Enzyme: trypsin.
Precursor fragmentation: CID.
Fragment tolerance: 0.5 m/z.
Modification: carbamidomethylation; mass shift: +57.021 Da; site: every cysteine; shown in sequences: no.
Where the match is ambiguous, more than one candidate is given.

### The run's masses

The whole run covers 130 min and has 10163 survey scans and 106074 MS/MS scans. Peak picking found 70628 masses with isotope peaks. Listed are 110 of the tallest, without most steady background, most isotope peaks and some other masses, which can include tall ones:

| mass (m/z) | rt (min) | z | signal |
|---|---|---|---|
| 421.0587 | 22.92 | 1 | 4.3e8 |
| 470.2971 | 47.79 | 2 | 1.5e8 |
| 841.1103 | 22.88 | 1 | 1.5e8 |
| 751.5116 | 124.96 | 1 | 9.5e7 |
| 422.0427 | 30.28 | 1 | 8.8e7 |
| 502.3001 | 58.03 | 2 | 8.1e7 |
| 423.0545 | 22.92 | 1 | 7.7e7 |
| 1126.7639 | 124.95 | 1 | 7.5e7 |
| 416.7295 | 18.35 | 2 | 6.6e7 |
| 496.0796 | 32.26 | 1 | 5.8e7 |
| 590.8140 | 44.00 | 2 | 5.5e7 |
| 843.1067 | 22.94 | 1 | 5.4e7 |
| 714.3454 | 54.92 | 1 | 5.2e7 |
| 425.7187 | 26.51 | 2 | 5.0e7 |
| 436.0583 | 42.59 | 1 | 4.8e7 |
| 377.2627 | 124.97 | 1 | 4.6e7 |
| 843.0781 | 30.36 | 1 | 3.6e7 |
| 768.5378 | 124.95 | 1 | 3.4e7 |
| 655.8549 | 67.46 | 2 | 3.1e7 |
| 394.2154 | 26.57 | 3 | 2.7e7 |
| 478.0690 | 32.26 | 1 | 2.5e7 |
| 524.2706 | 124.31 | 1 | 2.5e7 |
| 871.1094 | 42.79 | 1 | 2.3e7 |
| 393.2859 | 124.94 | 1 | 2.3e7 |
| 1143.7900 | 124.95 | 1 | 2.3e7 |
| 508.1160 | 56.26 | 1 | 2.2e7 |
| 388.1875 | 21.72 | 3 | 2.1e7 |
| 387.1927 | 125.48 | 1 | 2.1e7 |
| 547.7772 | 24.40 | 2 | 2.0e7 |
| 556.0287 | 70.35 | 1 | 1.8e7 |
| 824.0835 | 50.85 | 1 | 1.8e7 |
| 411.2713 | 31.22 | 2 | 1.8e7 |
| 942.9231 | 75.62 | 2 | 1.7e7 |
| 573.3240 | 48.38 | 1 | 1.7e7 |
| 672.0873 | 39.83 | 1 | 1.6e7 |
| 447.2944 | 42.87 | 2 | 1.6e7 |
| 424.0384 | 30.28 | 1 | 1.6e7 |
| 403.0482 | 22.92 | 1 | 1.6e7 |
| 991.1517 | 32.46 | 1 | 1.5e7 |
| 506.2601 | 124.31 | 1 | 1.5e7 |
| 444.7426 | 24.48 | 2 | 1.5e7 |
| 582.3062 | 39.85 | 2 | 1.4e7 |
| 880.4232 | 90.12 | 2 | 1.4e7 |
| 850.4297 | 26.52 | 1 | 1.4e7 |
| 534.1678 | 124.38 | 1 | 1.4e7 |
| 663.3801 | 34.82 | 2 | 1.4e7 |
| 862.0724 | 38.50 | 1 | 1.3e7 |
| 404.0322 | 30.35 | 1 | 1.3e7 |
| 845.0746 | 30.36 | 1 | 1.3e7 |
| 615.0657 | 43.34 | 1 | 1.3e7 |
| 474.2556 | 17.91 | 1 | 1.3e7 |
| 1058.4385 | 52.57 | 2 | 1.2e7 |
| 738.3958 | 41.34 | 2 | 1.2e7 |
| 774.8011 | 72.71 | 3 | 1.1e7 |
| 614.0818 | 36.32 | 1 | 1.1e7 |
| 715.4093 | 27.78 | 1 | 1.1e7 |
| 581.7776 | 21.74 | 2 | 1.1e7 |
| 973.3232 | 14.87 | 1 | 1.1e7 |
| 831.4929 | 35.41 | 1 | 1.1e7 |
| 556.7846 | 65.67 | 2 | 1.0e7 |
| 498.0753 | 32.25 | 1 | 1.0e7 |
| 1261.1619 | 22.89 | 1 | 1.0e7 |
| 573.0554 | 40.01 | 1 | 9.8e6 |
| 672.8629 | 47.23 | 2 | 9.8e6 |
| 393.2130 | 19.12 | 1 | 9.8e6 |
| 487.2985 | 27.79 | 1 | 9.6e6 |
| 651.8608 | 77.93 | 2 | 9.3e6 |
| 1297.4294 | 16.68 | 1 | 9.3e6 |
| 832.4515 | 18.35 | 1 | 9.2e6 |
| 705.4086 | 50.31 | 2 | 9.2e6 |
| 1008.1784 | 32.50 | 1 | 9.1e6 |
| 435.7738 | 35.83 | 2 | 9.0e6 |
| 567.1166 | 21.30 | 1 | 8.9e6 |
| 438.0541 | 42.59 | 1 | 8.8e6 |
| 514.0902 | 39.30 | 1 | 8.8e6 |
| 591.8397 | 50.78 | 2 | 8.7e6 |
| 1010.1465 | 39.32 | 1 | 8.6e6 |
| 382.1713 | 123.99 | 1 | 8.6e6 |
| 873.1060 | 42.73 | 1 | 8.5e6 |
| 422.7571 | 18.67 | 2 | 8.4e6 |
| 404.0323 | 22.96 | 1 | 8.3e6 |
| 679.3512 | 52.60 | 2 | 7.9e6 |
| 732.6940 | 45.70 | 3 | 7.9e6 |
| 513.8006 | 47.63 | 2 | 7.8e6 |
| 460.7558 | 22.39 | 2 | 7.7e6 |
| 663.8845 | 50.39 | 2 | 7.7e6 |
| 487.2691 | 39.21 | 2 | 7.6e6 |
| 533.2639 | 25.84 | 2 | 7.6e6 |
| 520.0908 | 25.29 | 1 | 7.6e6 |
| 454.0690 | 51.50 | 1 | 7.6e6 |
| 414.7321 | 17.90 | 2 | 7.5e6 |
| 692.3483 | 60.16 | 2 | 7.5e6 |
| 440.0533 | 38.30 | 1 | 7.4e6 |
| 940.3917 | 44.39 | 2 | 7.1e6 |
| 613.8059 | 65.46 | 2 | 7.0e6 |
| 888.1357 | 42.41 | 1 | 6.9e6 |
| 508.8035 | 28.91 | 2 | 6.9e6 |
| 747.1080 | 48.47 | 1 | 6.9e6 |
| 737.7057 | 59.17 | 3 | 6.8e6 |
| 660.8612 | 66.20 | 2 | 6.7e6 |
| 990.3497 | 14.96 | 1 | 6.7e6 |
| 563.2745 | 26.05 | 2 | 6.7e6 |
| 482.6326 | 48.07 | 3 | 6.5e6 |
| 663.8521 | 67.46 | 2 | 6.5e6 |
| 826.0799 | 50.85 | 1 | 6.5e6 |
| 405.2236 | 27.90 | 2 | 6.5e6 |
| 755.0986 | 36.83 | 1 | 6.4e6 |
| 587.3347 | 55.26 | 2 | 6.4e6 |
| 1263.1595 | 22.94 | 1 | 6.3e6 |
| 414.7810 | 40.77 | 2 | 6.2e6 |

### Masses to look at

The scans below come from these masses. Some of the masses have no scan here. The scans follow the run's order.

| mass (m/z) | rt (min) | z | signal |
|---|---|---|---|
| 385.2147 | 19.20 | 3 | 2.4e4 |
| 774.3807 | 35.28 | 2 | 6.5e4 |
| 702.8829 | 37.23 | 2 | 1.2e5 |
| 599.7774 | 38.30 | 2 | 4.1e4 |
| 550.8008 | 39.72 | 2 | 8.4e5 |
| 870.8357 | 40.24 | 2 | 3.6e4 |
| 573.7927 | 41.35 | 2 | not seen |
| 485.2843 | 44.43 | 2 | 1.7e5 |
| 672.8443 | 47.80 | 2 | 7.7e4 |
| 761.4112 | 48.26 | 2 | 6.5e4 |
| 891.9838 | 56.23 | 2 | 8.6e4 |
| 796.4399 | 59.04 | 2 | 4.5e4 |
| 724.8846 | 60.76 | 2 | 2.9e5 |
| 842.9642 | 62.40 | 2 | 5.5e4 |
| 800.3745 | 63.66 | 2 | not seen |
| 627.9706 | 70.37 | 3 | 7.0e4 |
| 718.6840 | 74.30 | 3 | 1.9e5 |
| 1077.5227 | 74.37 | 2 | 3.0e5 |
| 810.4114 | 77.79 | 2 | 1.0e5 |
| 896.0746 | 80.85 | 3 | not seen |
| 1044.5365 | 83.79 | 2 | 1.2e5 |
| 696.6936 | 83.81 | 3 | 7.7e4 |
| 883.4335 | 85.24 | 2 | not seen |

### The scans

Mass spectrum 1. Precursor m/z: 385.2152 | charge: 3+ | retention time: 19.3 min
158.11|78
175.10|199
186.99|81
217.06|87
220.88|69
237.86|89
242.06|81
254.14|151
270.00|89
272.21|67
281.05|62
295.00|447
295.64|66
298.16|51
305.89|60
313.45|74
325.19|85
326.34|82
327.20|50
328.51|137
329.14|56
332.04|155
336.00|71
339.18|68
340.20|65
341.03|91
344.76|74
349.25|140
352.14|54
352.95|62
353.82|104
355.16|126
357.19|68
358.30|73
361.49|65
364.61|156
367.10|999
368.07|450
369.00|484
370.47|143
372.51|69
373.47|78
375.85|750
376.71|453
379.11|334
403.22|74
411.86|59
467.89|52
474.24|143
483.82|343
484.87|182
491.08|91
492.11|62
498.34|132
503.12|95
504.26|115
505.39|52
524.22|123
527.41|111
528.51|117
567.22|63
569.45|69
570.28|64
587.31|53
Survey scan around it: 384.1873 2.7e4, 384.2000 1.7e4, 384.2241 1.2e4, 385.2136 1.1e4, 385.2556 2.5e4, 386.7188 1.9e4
Likeliest peptide: SATHAVLAAANK
Chance of being right: 99%
Explained peaks: y5(2+) (237.86), b3-H2O (242.06), y3 or b7-H2O(2+) (332.04), b7(2+) (341.03), y4 (403.22), y5 (474.24), y10(2+) (498.34), b11(2+) (504.26), b6 (567.22), y6 (587.31)

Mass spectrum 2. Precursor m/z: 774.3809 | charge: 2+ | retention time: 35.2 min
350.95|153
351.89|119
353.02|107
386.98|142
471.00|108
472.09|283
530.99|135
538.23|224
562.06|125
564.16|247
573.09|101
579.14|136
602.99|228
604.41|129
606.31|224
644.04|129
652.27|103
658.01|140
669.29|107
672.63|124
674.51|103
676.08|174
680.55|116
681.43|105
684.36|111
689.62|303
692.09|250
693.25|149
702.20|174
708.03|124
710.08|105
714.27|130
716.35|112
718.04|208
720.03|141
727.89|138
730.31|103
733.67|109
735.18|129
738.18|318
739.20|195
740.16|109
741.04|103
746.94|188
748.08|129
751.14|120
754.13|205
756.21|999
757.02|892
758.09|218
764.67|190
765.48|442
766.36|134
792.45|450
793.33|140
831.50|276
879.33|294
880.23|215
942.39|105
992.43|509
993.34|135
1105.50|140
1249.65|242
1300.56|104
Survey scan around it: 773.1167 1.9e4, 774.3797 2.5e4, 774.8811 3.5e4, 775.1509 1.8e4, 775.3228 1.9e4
Likeliest peptide: AVQGSILSGEGGDETK
Chance of being right: 99%
Explained peaks: b6-H2O (538.23), y6 (606.31), b7-NH3 (652.27), b7 (669.29), y14(2+) (689.62), y7 (735.18), b8 (756.21), prec-H2O(2+) (765.48), y8 (792.45), y8 M+1 (793.33), y9 (879.33), b10 (942.39), y10 (992.43), y10 M+1 (993.34), y11 (1105.50), y13 (1249.65), b14 (1300.56)

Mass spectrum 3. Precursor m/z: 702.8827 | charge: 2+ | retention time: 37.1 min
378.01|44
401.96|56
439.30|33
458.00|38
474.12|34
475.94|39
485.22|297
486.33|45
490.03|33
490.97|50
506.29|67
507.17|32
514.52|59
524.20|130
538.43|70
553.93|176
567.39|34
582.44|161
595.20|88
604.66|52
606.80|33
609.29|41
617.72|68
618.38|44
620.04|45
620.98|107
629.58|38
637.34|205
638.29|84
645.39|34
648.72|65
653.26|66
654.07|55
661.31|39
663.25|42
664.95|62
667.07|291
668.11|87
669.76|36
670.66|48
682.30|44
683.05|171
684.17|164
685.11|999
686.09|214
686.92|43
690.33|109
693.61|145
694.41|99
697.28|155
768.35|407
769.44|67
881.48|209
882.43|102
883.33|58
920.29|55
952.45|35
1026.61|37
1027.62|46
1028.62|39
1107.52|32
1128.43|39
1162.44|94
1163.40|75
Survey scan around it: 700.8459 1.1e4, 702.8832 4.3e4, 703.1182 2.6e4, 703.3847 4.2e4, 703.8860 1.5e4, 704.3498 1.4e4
Likeliest peptide: VAAGPGAIAPDAPAAR
Chance of being right: 99%
Explained peaks: y5 (485.22), y5 M+1 (486.33), b7-H2O (506.29), b7 (524.20), y12(2+) (553.93), y13(2+) (582.44), b8 (637.34), b8 M+1 (638.29), y15(2+) (653.26), b9-H2O (690.33), y7 (697.28), y8 (768.35), y8 M+1 (769.44), y9 (881.48), y9 M+1 (882.43), y10 (952.45)

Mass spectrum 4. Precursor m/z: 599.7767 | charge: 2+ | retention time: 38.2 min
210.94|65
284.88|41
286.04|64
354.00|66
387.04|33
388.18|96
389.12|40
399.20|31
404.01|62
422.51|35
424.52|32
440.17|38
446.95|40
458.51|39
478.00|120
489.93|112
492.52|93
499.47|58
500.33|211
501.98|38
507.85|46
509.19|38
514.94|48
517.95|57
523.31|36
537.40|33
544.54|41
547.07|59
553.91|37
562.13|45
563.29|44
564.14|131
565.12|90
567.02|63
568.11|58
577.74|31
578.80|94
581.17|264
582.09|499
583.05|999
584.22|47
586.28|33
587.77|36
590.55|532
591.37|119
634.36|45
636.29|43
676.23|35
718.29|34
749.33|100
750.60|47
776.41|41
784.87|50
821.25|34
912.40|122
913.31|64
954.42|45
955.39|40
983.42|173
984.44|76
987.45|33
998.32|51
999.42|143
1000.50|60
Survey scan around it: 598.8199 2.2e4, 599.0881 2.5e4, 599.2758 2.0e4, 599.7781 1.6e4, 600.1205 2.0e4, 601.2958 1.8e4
Likeliest peptide: DVAYDMSTAPK via the M+1 peak
Chance of being right: 98%
Explained peaks: b3 (286.04), y4-NH3 (399.20), y9(2+) (492.52), b5 (564.14), prec-H2O(2+) (590.55), y6 (634.36), y7 (749.33), y8 (912.40), y8 M+1 (913.31), b9 (954.42), y9 (983.42), y9 M+1 (984.44)

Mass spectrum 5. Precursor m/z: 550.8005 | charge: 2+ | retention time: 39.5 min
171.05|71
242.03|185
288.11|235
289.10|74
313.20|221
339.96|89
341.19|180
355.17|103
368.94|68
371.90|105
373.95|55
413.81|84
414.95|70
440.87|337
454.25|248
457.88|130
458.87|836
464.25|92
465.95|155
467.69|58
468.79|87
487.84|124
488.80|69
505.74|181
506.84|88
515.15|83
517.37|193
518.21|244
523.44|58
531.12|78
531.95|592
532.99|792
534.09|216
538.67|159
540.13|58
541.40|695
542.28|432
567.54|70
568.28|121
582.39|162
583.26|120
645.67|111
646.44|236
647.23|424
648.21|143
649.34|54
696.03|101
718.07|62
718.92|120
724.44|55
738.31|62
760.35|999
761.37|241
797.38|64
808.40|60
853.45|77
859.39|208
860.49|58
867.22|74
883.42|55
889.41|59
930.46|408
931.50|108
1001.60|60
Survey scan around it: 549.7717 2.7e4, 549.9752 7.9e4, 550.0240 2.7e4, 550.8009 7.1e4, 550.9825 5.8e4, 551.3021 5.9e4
Likeliest peptide: VAAVIEDVER
Chance of being right: 99%
Explained peaks: b2 (171.05), b3 (242.03), a4 (313.20), b4 (341.19), b5 (454.25), y8(2+) (465.95), y4 (518.21), prec-H2O(2+) (541.40), y5 (647.23), y5 M+1 (648.21), y6 (760.35), y6 M+1 (761.37), b8 (797.38), y7 (859.39), y7 M+1 (860.49), y8 (930.46), y8 M+1 (931.50), y9 (1001.60)

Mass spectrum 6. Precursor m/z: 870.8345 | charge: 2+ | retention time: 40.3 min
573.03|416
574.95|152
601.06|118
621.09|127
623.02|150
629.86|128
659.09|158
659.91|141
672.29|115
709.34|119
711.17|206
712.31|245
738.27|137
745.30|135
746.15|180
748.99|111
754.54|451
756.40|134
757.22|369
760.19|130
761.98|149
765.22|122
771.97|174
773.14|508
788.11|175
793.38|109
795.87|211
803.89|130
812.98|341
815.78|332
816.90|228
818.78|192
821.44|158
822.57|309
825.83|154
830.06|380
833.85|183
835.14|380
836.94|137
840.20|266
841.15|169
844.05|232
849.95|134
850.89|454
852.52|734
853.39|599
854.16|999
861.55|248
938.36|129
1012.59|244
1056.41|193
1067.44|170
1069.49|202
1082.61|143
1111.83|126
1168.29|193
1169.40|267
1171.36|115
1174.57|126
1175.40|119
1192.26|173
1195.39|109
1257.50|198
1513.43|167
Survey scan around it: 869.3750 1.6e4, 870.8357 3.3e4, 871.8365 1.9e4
Likeliest peptide: TMSYSNTDECFDGGR via the M+1 peak
Chance of being right: 65%
Explained peaks: y6 (711.17), y13(2+) (754.54), y7 (840.20), y7 M+1 (841.15), prec-H2O(2+) (861.55), y9 (1056.41), b10-H2O (1171.36), y11 (1257.50)

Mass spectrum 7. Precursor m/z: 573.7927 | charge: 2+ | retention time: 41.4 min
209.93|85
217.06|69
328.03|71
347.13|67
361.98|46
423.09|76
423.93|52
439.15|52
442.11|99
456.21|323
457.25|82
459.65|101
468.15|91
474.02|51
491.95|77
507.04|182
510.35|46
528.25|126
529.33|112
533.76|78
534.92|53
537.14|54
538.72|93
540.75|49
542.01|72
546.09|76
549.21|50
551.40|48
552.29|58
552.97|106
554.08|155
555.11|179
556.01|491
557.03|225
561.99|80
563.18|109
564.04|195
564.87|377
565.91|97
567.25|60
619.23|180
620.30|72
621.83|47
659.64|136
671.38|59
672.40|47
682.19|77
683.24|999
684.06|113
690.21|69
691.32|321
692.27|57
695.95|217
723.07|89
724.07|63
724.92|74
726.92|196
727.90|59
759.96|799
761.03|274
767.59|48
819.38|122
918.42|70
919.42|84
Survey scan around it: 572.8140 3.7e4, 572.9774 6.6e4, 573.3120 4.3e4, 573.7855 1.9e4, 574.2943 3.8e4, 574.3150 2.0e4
Likeliest peptide: DIVEAYPSPR
Chance of being right: 99%
Explained peaks: b3 (328.03), y4 (456.21), b4 (457.25), y8(2+) (459.65), b5 (528.25), prec-H2O(2+) (564.87), y5 (619.23), y5 M+1 (620.30), b6 (691.32), b6 M+1 (692.27), y7 (819.38), y8 (918.42)

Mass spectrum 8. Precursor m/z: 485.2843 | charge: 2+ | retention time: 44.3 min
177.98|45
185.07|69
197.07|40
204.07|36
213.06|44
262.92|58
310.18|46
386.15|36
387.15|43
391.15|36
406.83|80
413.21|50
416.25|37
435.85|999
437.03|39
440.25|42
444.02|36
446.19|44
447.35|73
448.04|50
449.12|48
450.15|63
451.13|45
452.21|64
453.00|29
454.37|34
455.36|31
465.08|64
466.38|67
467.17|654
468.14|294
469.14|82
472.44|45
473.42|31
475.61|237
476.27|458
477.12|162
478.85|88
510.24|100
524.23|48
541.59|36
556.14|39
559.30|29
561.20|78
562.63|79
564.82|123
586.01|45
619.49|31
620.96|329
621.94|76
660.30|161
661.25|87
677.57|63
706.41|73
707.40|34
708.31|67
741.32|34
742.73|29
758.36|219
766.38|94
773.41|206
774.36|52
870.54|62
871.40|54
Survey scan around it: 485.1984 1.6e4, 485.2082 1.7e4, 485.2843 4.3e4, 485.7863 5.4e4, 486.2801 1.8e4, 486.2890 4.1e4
Likeliest peptide: VPIVDLEGK
Chance of being right: 99%
Explained peaks: b2 (197.07), y2 (204.07), b3 (310.18), b4-H2O (391.15), y8(2+) (435.85), y4 (446.19), prec-H2O(2+) (476.27), b5 (524.23), y5 (561.20), y6 (660.30), y6 M+1 (661.25), b7 (766.38), y7 (773.41), y7 M+1 (774.36), y8 (870.54)

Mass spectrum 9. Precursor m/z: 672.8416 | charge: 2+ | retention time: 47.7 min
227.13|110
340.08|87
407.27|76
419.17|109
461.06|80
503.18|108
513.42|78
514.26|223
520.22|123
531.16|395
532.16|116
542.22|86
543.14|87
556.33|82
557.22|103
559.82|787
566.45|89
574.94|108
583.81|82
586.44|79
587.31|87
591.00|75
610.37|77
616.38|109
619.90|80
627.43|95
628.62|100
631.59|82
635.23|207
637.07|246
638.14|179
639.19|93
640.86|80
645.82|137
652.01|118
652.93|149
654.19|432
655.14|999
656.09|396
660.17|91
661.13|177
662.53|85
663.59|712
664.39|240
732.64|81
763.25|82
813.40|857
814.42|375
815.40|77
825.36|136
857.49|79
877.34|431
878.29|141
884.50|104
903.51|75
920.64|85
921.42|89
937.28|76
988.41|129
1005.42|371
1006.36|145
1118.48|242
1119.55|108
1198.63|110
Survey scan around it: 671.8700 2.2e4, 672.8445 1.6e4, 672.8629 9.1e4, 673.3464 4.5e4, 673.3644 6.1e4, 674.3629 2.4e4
Likeliest peptide: AMEQAPPVTFPR via the M+1 peak
Chance of being right: 75%
Explained peaks: y7(2+) (407.27), y3 (419.17), a5 or y4-NH3 (503.18), b5-NH3 (514.26), y4 (520.22), b5 (531.16), b5 M+1 (532.16), b6-H2O (610.37), y11(2+) (637.07), prec-H2O(2+) (663.59), y7 (813.40), y7 M+1 (814.42), y8 (884.50)

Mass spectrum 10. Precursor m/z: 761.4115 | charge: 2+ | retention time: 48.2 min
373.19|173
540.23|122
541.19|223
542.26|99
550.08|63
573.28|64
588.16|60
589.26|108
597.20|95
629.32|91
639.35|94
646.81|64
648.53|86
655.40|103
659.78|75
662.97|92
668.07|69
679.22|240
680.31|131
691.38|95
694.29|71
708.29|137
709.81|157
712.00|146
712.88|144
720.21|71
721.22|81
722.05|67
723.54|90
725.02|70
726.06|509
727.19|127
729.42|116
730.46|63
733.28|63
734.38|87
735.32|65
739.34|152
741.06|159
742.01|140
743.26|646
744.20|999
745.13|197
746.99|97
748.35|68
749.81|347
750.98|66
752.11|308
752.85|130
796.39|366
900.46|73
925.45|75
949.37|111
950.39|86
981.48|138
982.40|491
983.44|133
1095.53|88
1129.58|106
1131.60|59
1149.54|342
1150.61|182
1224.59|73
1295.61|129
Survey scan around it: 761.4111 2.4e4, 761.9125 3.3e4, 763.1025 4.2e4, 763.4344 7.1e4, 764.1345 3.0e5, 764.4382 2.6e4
Likeliest peptide: LLAELGEGPTPAPEK
Chance of being right: 99%
Explained peaks: y3 (373.19), b5 (540.23), y5 (541.19), y5 M+1 (542.26), b6 (597.20), y13(2+) (648.53), b7-H2O (708.29), y7 (739.34), prec-H2O(2+) (752.11), y8 (796.39), y9 (925.45), b10 (981.48), y10 (982.40), y10 M+1 (983.44), y11 (1095.53), b12-H2O (1131.60), b12 (1149.54), b12 M+1 (1150.61), y12 (1224.59), y13 (1295.61)

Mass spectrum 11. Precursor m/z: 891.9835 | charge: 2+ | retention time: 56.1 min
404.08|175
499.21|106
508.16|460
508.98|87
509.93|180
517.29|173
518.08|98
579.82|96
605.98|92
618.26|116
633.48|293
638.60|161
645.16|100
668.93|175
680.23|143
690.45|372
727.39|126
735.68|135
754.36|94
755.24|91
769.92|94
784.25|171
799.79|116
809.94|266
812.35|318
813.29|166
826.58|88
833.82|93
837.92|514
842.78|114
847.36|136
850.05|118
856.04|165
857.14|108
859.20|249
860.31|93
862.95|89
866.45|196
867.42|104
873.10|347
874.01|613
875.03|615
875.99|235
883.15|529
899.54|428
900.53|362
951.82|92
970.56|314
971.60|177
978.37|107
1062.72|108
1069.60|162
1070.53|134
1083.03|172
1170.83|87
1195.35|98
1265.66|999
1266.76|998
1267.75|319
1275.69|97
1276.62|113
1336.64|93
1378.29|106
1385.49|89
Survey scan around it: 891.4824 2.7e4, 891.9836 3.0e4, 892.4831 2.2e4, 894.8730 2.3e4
Likeliest peptide: GGEAMAPVVAPTGGTVLVR via the M+1 peak
Chance of being right: 90%
Explained peaks: b6-H2O (499.21), b6 (517.29), y13(2+) (633.48), y14(2+) (668.93), y16(2+) (769.92), b9 (812.35), b9 M+1 (813.29), y18(2+) (862.95), y9 (899.54), y10 (970.56), y10 M+1 (971.60), y11 (1069.60), y11 M+1 (1070.53), y13 (1265.66), y13 M+1 (1266.76), y14 (1336.64)

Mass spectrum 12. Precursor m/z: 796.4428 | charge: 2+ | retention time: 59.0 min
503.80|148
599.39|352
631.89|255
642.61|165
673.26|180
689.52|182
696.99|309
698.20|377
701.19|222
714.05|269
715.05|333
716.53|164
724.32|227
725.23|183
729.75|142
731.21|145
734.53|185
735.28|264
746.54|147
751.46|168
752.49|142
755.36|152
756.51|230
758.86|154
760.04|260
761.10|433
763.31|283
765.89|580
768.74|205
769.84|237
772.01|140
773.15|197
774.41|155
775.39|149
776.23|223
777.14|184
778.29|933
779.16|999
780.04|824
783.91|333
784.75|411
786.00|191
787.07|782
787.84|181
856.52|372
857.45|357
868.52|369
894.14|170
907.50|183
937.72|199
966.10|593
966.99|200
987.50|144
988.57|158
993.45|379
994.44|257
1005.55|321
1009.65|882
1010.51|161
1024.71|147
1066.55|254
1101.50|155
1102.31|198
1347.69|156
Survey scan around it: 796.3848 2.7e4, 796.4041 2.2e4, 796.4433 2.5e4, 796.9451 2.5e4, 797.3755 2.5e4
Likeliest peptide: TLDSGIHGLVPLVDR
Chance of being right: 90%
Explained peaks: y5 (599.39), y12(2+) (631.89), y13(2+) (689.52), y6 (698.20), b7 (724.32), b8-H2O (763.31), prec-H2O(2+) (787.07), y8 (868.52), y9-H2O (987.50), y9-NH3 (988.57), b10 (993.45), b10 M+1 (994.44), y9 (1005.55)

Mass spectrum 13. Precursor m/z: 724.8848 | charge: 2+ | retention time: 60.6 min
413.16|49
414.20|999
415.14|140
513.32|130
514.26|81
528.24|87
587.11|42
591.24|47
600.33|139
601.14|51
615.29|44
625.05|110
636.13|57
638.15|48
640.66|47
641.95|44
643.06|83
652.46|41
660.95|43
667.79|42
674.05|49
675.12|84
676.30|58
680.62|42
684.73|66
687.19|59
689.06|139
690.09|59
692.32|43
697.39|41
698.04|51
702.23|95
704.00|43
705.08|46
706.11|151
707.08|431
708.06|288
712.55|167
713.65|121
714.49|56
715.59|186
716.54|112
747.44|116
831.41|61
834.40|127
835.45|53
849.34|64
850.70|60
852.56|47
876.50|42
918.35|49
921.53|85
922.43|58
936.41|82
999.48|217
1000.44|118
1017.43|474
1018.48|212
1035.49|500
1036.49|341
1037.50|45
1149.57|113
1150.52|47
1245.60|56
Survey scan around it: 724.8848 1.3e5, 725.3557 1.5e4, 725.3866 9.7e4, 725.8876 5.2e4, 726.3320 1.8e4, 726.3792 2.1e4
Likeliest peptide: AEVLDSSFSVPIGK
Chance of being right: 99%
Explained peaks: b4 (413.16), y4 (414.20), y4 M+1 (415.14), y5 (513.32), b5 (528.24), y6 (600.33), y6 M+1 (601.14), b6 (615.29), y12(2+) (625.05), b7 (702.23), y7 (747.44), b8-H2O (831.41), y8 (834.40), y8 M+1 (835.45), b8 (849.34), b9-H2O (918.35), y9 (921.53), y9 M+1 (922.43), b9 (936.41), b10-H2O (1017.43), b10 (1035.49), y10 (1036.49), y10 M+1 (1037.50), y11 (1149.57), y11 M+1 (1150.52), b12 (1245.60)

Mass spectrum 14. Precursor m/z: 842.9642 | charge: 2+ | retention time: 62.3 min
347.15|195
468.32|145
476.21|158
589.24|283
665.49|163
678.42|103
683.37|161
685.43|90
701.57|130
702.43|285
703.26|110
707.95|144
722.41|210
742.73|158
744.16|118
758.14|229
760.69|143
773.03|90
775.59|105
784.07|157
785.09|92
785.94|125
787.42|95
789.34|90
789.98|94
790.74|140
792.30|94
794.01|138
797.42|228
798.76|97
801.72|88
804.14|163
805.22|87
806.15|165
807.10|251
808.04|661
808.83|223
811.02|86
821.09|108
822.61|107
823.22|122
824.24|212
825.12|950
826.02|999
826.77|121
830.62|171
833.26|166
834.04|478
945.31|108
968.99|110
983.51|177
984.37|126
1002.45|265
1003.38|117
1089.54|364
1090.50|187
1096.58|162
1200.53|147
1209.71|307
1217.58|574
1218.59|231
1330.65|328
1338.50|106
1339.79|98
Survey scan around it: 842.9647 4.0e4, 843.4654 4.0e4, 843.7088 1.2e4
Likeliest peptide: AVALIQSGNEILETAR
Chance of being right: 99%
Explained peaks: y3 (347.15), b5 (468.32), y4 (476.21), y5 (589.24), b7 (683.37), y6 (702.43), y6 M+1 (703.26), b8-H2O or y13(2+) (722.41), prec-H2O(2+) (834.04), b10 (983.51), b10 M+1 (984.37), y9 (1002.45), y9 M+1 (1003.38), y10 (1089.54), y10 M+1 (1090.50), b11 (1096.58), y11-NH3 (1200.53), b12 (1209.71), y11 (1217.58), y11 M+1 (1218.59), y12 (1330.65)

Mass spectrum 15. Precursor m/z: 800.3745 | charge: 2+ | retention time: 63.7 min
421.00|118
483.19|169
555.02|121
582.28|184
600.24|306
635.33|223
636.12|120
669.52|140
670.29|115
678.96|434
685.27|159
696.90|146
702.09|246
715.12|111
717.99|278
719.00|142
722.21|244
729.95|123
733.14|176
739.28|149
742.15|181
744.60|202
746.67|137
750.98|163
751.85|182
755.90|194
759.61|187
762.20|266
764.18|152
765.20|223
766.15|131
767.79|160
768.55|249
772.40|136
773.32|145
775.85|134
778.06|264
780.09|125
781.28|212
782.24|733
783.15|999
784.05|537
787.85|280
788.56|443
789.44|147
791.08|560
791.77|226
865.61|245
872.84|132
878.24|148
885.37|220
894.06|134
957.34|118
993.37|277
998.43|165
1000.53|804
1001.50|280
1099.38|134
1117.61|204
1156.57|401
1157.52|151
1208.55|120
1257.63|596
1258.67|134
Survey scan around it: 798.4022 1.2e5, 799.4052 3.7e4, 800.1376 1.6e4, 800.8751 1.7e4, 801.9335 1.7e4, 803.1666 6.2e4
Likeliest peptide: GWVTGVDYSGWTSGK
Chance of being right: 99%
Explained peaks: b5-H2O (483.19), b6-H2O (582.28), b6 (600.24), y6 (635.33), y13(2+) (678.96), y7 (722.21), prec-H2O(2+) (791.08), b8 (878.24), y8 (885.37), y9 (1000.53), y9 M+1 (1001.50), y10 (1099.38), y11 (1156.57), y11 M+1 (1157.52), b11 (1208.55), y12 (1257.63), y12 M+1 (1258.67)

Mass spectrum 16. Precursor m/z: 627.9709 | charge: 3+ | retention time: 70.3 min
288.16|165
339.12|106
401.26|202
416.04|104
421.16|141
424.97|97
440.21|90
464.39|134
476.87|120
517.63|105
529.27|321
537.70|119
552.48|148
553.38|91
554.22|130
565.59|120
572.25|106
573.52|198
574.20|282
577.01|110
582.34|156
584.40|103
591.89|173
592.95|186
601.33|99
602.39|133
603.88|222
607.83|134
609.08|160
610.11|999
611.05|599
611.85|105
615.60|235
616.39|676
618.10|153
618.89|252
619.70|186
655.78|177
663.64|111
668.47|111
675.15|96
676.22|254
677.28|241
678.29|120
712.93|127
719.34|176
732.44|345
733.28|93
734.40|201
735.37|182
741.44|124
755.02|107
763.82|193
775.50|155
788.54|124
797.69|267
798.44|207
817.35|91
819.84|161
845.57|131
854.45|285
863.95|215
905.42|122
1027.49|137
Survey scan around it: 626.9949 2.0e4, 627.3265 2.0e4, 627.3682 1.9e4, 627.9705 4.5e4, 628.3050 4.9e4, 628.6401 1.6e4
Likeliest peptide: ENITNFEENDFQILR
Chance of being right: 99%
Explained peaks: y2 (288.16), b3-H2O or y5(2+) (339.12), y3 (401.26), b7(2+) (424.97), b4-H2O (440.21), y8(2+) (517.63), y4 (529.27), b5-H2O (554.22), b5 (572.25), y9(2+) (582.34), b10(2+) (603.88), y10(2+) (655.78), y5 (676.22), y11(2+) (712.93), b6 (719.34), b12-H2O(2+) (732.44), b12(2+) (741.44), y13(2+) (819.84), b14(2+) (854.45), y7 (905.42)

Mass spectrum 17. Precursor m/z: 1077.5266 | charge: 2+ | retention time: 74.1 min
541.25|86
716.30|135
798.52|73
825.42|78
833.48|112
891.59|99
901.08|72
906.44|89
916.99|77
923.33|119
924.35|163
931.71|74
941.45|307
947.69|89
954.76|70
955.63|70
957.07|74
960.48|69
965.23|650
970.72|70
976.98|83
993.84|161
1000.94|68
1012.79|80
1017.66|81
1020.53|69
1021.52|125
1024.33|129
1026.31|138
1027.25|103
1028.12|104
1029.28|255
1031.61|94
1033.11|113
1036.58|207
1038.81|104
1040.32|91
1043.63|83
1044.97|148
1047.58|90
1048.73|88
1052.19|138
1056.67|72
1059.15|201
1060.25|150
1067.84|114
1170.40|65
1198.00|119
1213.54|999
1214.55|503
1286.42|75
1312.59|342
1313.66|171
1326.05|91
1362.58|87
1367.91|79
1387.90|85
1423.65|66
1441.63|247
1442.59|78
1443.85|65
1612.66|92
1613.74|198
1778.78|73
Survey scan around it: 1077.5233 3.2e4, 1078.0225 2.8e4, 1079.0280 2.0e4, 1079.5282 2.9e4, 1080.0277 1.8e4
Likeliest peptide: GPAPYNLEVPTYSFLEDNK
Chance of being right: 90%
Explained peaks: b8-NH3 (825.42), b9-H2O (923.33), b9-NH3 (924.35), b9 (941.45), y16(2+) (965.23), b10-H2O (1020.53), b10-NH3 (1021.52), y10 (1213.54), y10 M+1 (1214.55), y11 (1312.59), y11 M+1 (1313.66), y12-H2O (1423.65), y12 (1441.63), y12 M+1 (1442.59), b16 (1778.78)

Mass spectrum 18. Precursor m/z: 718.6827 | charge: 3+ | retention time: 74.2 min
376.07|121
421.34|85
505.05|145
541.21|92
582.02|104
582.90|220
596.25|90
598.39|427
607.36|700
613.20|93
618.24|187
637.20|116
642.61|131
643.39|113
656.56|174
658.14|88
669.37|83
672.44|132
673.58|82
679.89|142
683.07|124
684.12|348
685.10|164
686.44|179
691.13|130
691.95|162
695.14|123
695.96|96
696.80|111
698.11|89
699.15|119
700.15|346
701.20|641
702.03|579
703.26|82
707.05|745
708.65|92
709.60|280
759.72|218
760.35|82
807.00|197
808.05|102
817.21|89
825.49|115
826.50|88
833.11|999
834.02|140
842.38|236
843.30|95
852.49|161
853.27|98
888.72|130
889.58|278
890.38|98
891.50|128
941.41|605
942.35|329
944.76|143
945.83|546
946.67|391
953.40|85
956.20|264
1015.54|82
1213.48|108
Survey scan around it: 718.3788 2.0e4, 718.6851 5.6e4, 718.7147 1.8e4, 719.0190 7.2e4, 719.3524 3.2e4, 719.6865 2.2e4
Likeliest peptide: GPAPYNLEVPTYSFLEDNK
Chance of being right: 90%
Explained peaks: y3 (376.07), y4 (505.05), y10(2+) (607.36), y5 (618.24), b15(2+) or b8-NH3 (825.49), b8 (842.38), b8 M+1 (843.30), y7 (852.49), b9 (941.41), b9 M+1 (942.35), y8 (1015.54), y10 (1213.48)

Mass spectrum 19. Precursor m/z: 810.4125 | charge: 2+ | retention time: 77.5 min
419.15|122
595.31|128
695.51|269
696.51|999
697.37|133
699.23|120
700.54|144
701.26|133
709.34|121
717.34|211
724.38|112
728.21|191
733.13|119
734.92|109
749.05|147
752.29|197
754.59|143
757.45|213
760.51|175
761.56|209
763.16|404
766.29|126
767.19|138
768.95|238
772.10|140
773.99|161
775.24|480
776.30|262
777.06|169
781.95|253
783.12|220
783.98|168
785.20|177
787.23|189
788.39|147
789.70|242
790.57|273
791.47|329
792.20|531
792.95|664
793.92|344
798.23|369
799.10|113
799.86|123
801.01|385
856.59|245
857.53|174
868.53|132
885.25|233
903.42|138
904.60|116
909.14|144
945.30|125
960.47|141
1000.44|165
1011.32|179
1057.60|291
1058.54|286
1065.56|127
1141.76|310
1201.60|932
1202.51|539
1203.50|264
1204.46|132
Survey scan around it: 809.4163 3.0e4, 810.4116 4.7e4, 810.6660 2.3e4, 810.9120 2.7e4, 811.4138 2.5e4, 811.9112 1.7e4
Likeliest peptide: EAVDFPAIQELMQK via the M+1 peak
Chance of being right: 20%
Close rivals: EAVDFPALQELMQK via the M+1 peak (prob. 20%); MRQNSATGGLSWRR (prob. 10%)
Explained peaks under the best match: prec-H2O(2+) (801.01), y8 (960.47), y9 (1057.60)

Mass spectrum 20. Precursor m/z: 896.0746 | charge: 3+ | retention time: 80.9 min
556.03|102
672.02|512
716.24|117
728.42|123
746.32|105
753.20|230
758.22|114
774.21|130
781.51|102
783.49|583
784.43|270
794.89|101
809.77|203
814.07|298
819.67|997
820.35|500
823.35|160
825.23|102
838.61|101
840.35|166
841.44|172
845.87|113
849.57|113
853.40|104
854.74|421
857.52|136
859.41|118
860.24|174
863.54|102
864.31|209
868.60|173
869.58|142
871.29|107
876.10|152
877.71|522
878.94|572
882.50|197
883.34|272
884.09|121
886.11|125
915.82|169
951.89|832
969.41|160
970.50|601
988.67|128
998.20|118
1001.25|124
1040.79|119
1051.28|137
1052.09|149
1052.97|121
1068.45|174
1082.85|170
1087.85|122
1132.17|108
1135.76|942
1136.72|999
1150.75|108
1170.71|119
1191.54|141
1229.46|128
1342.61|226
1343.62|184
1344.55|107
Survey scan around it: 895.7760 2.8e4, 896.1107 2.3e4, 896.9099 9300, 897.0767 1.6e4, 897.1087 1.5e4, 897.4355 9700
Likeliest peptide: SNNVSAVNEALNELYVEEEDYER
Chance of being right: 90%
Explained peaks: b13(2+) (672.02), b14(2+) or y11-H2O(2+) (728.42), y6 (840.35), b16(2+) (859.41), y7 (969.41), b18(2+) (988.67), y8 (1068.45), y19(2+) (1136.72), b13 (1342.61), b13 M+1 (1343.62)

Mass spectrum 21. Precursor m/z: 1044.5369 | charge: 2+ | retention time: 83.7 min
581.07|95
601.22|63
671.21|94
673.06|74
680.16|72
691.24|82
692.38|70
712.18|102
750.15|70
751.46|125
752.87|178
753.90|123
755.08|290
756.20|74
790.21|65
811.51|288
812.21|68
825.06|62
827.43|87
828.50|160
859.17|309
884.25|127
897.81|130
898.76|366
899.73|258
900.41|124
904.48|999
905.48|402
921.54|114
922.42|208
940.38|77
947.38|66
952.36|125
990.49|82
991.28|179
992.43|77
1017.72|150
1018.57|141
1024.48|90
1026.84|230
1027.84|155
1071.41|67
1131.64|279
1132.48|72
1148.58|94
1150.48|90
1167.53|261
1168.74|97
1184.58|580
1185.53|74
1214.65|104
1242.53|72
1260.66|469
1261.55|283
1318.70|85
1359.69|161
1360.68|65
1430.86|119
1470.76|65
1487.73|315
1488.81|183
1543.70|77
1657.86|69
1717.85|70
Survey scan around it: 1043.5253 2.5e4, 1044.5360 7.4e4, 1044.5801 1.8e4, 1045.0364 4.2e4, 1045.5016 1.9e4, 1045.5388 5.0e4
Likeliest peptide: MLNEIGAVENIPDFIEGVK
Chance of being right: 99%
Explained peaks: b5 (601.22), y6 (692.38), b8-NH3 (811.51), b8 (828.50), y8 (904.48), y8 M+1 (905.48), y17(2+) (922.42), b9-NH3 (940.38), b10 (1071.41), y10 (1131.64), y10 M+1 (1132.48), b11-NH3 (1167.53), b11 (1184.58), b11 M+1 (1185.53), y11-H2O (1242.53), y11 (1260.66), y11 M+1 (1261.55), y12 (1359.69), y12 M+1 (1360.68), y13 (1430.86), y14-NH3 (1470.76), y14 (1487.73), y14 M+1 (1488.81), b14 (1543.70)

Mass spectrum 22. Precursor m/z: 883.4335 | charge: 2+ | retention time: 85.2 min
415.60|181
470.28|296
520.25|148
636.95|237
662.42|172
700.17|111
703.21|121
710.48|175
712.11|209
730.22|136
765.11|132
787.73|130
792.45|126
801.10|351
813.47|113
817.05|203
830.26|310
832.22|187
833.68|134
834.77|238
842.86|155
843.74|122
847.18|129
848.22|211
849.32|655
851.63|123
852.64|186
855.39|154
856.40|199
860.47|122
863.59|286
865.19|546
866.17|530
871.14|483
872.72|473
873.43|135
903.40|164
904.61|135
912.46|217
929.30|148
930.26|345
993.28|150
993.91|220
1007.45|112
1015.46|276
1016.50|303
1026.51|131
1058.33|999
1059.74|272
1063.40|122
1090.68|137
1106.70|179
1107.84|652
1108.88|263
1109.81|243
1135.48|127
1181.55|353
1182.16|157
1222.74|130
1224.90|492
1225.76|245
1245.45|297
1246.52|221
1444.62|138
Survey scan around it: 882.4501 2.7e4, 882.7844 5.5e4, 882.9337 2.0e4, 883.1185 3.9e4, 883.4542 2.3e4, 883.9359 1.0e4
Likeliest peptide: GWLYGPFADQPIVQSS via the M+1 peak
Chance of being right: 45%
Explained peaks: b4 (520.25), y8-H2O (855.39), y8-NH3 (856.40), y8 (873.43), b9 (1007.45), b10 (1135.48), y12 (1245.45), y12 M+1 (1246.52), b13 (1444.62)

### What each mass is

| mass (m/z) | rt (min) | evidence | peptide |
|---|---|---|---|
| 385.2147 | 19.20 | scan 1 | SATHAVLAAANK |
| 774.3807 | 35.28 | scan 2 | AVQGSILSGEGGDETK |
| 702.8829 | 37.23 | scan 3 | VAAGPGAIAPDAPAAR |
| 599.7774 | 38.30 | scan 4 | DVAYDMSTAPK via the M+1 peak |
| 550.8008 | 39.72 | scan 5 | VAAVIEDVER |
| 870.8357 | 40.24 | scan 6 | TMSYSNTDECFDGGR via the M+1 peak (uncertain) |
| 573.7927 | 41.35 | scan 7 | DIVEAYPSPR |
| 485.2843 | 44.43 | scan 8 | VPIVDLEGK |
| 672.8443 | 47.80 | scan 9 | AMEQAPPVTFPR via the M+1 peak (uncertain) |
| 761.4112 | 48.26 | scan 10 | LLAELGEGPTPAPEK |
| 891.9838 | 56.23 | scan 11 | GGEAMAPVVAPTGGTVLVR via the M+1 peak |
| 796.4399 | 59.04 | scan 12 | TLDSGIHGLVPLVDR |
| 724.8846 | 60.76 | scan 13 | AEVLDSSFSVPIGK |
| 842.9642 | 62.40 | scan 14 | AVALIQSGNEILETAR |
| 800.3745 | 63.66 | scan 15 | GWVTGVDYSGWTSGK |
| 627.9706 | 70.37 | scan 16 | ENITNFEENDFQILR |
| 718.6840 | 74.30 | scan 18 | GPAPYNLEVPTYSFLEDNK |
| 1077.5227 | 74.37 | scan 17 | GPAPYNLEVPTYSFLEDNK |
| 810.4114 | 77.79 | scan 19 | EAVDFPAIQELMQK via the M+1 peak (only a guess) |
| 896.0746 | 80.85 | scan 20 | SNNVSAVNEALNELYVEEEDYER |
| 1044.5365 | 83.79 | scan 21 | MLNEIGAVENIPDFIEGVK |
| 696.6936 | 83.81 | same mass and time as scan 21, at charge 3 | MLNEIGAVENIPDFIEGVK |
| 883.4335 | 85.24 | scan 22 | GWLYGPFADQPIVQSS via the M+1 peak (only a guess) |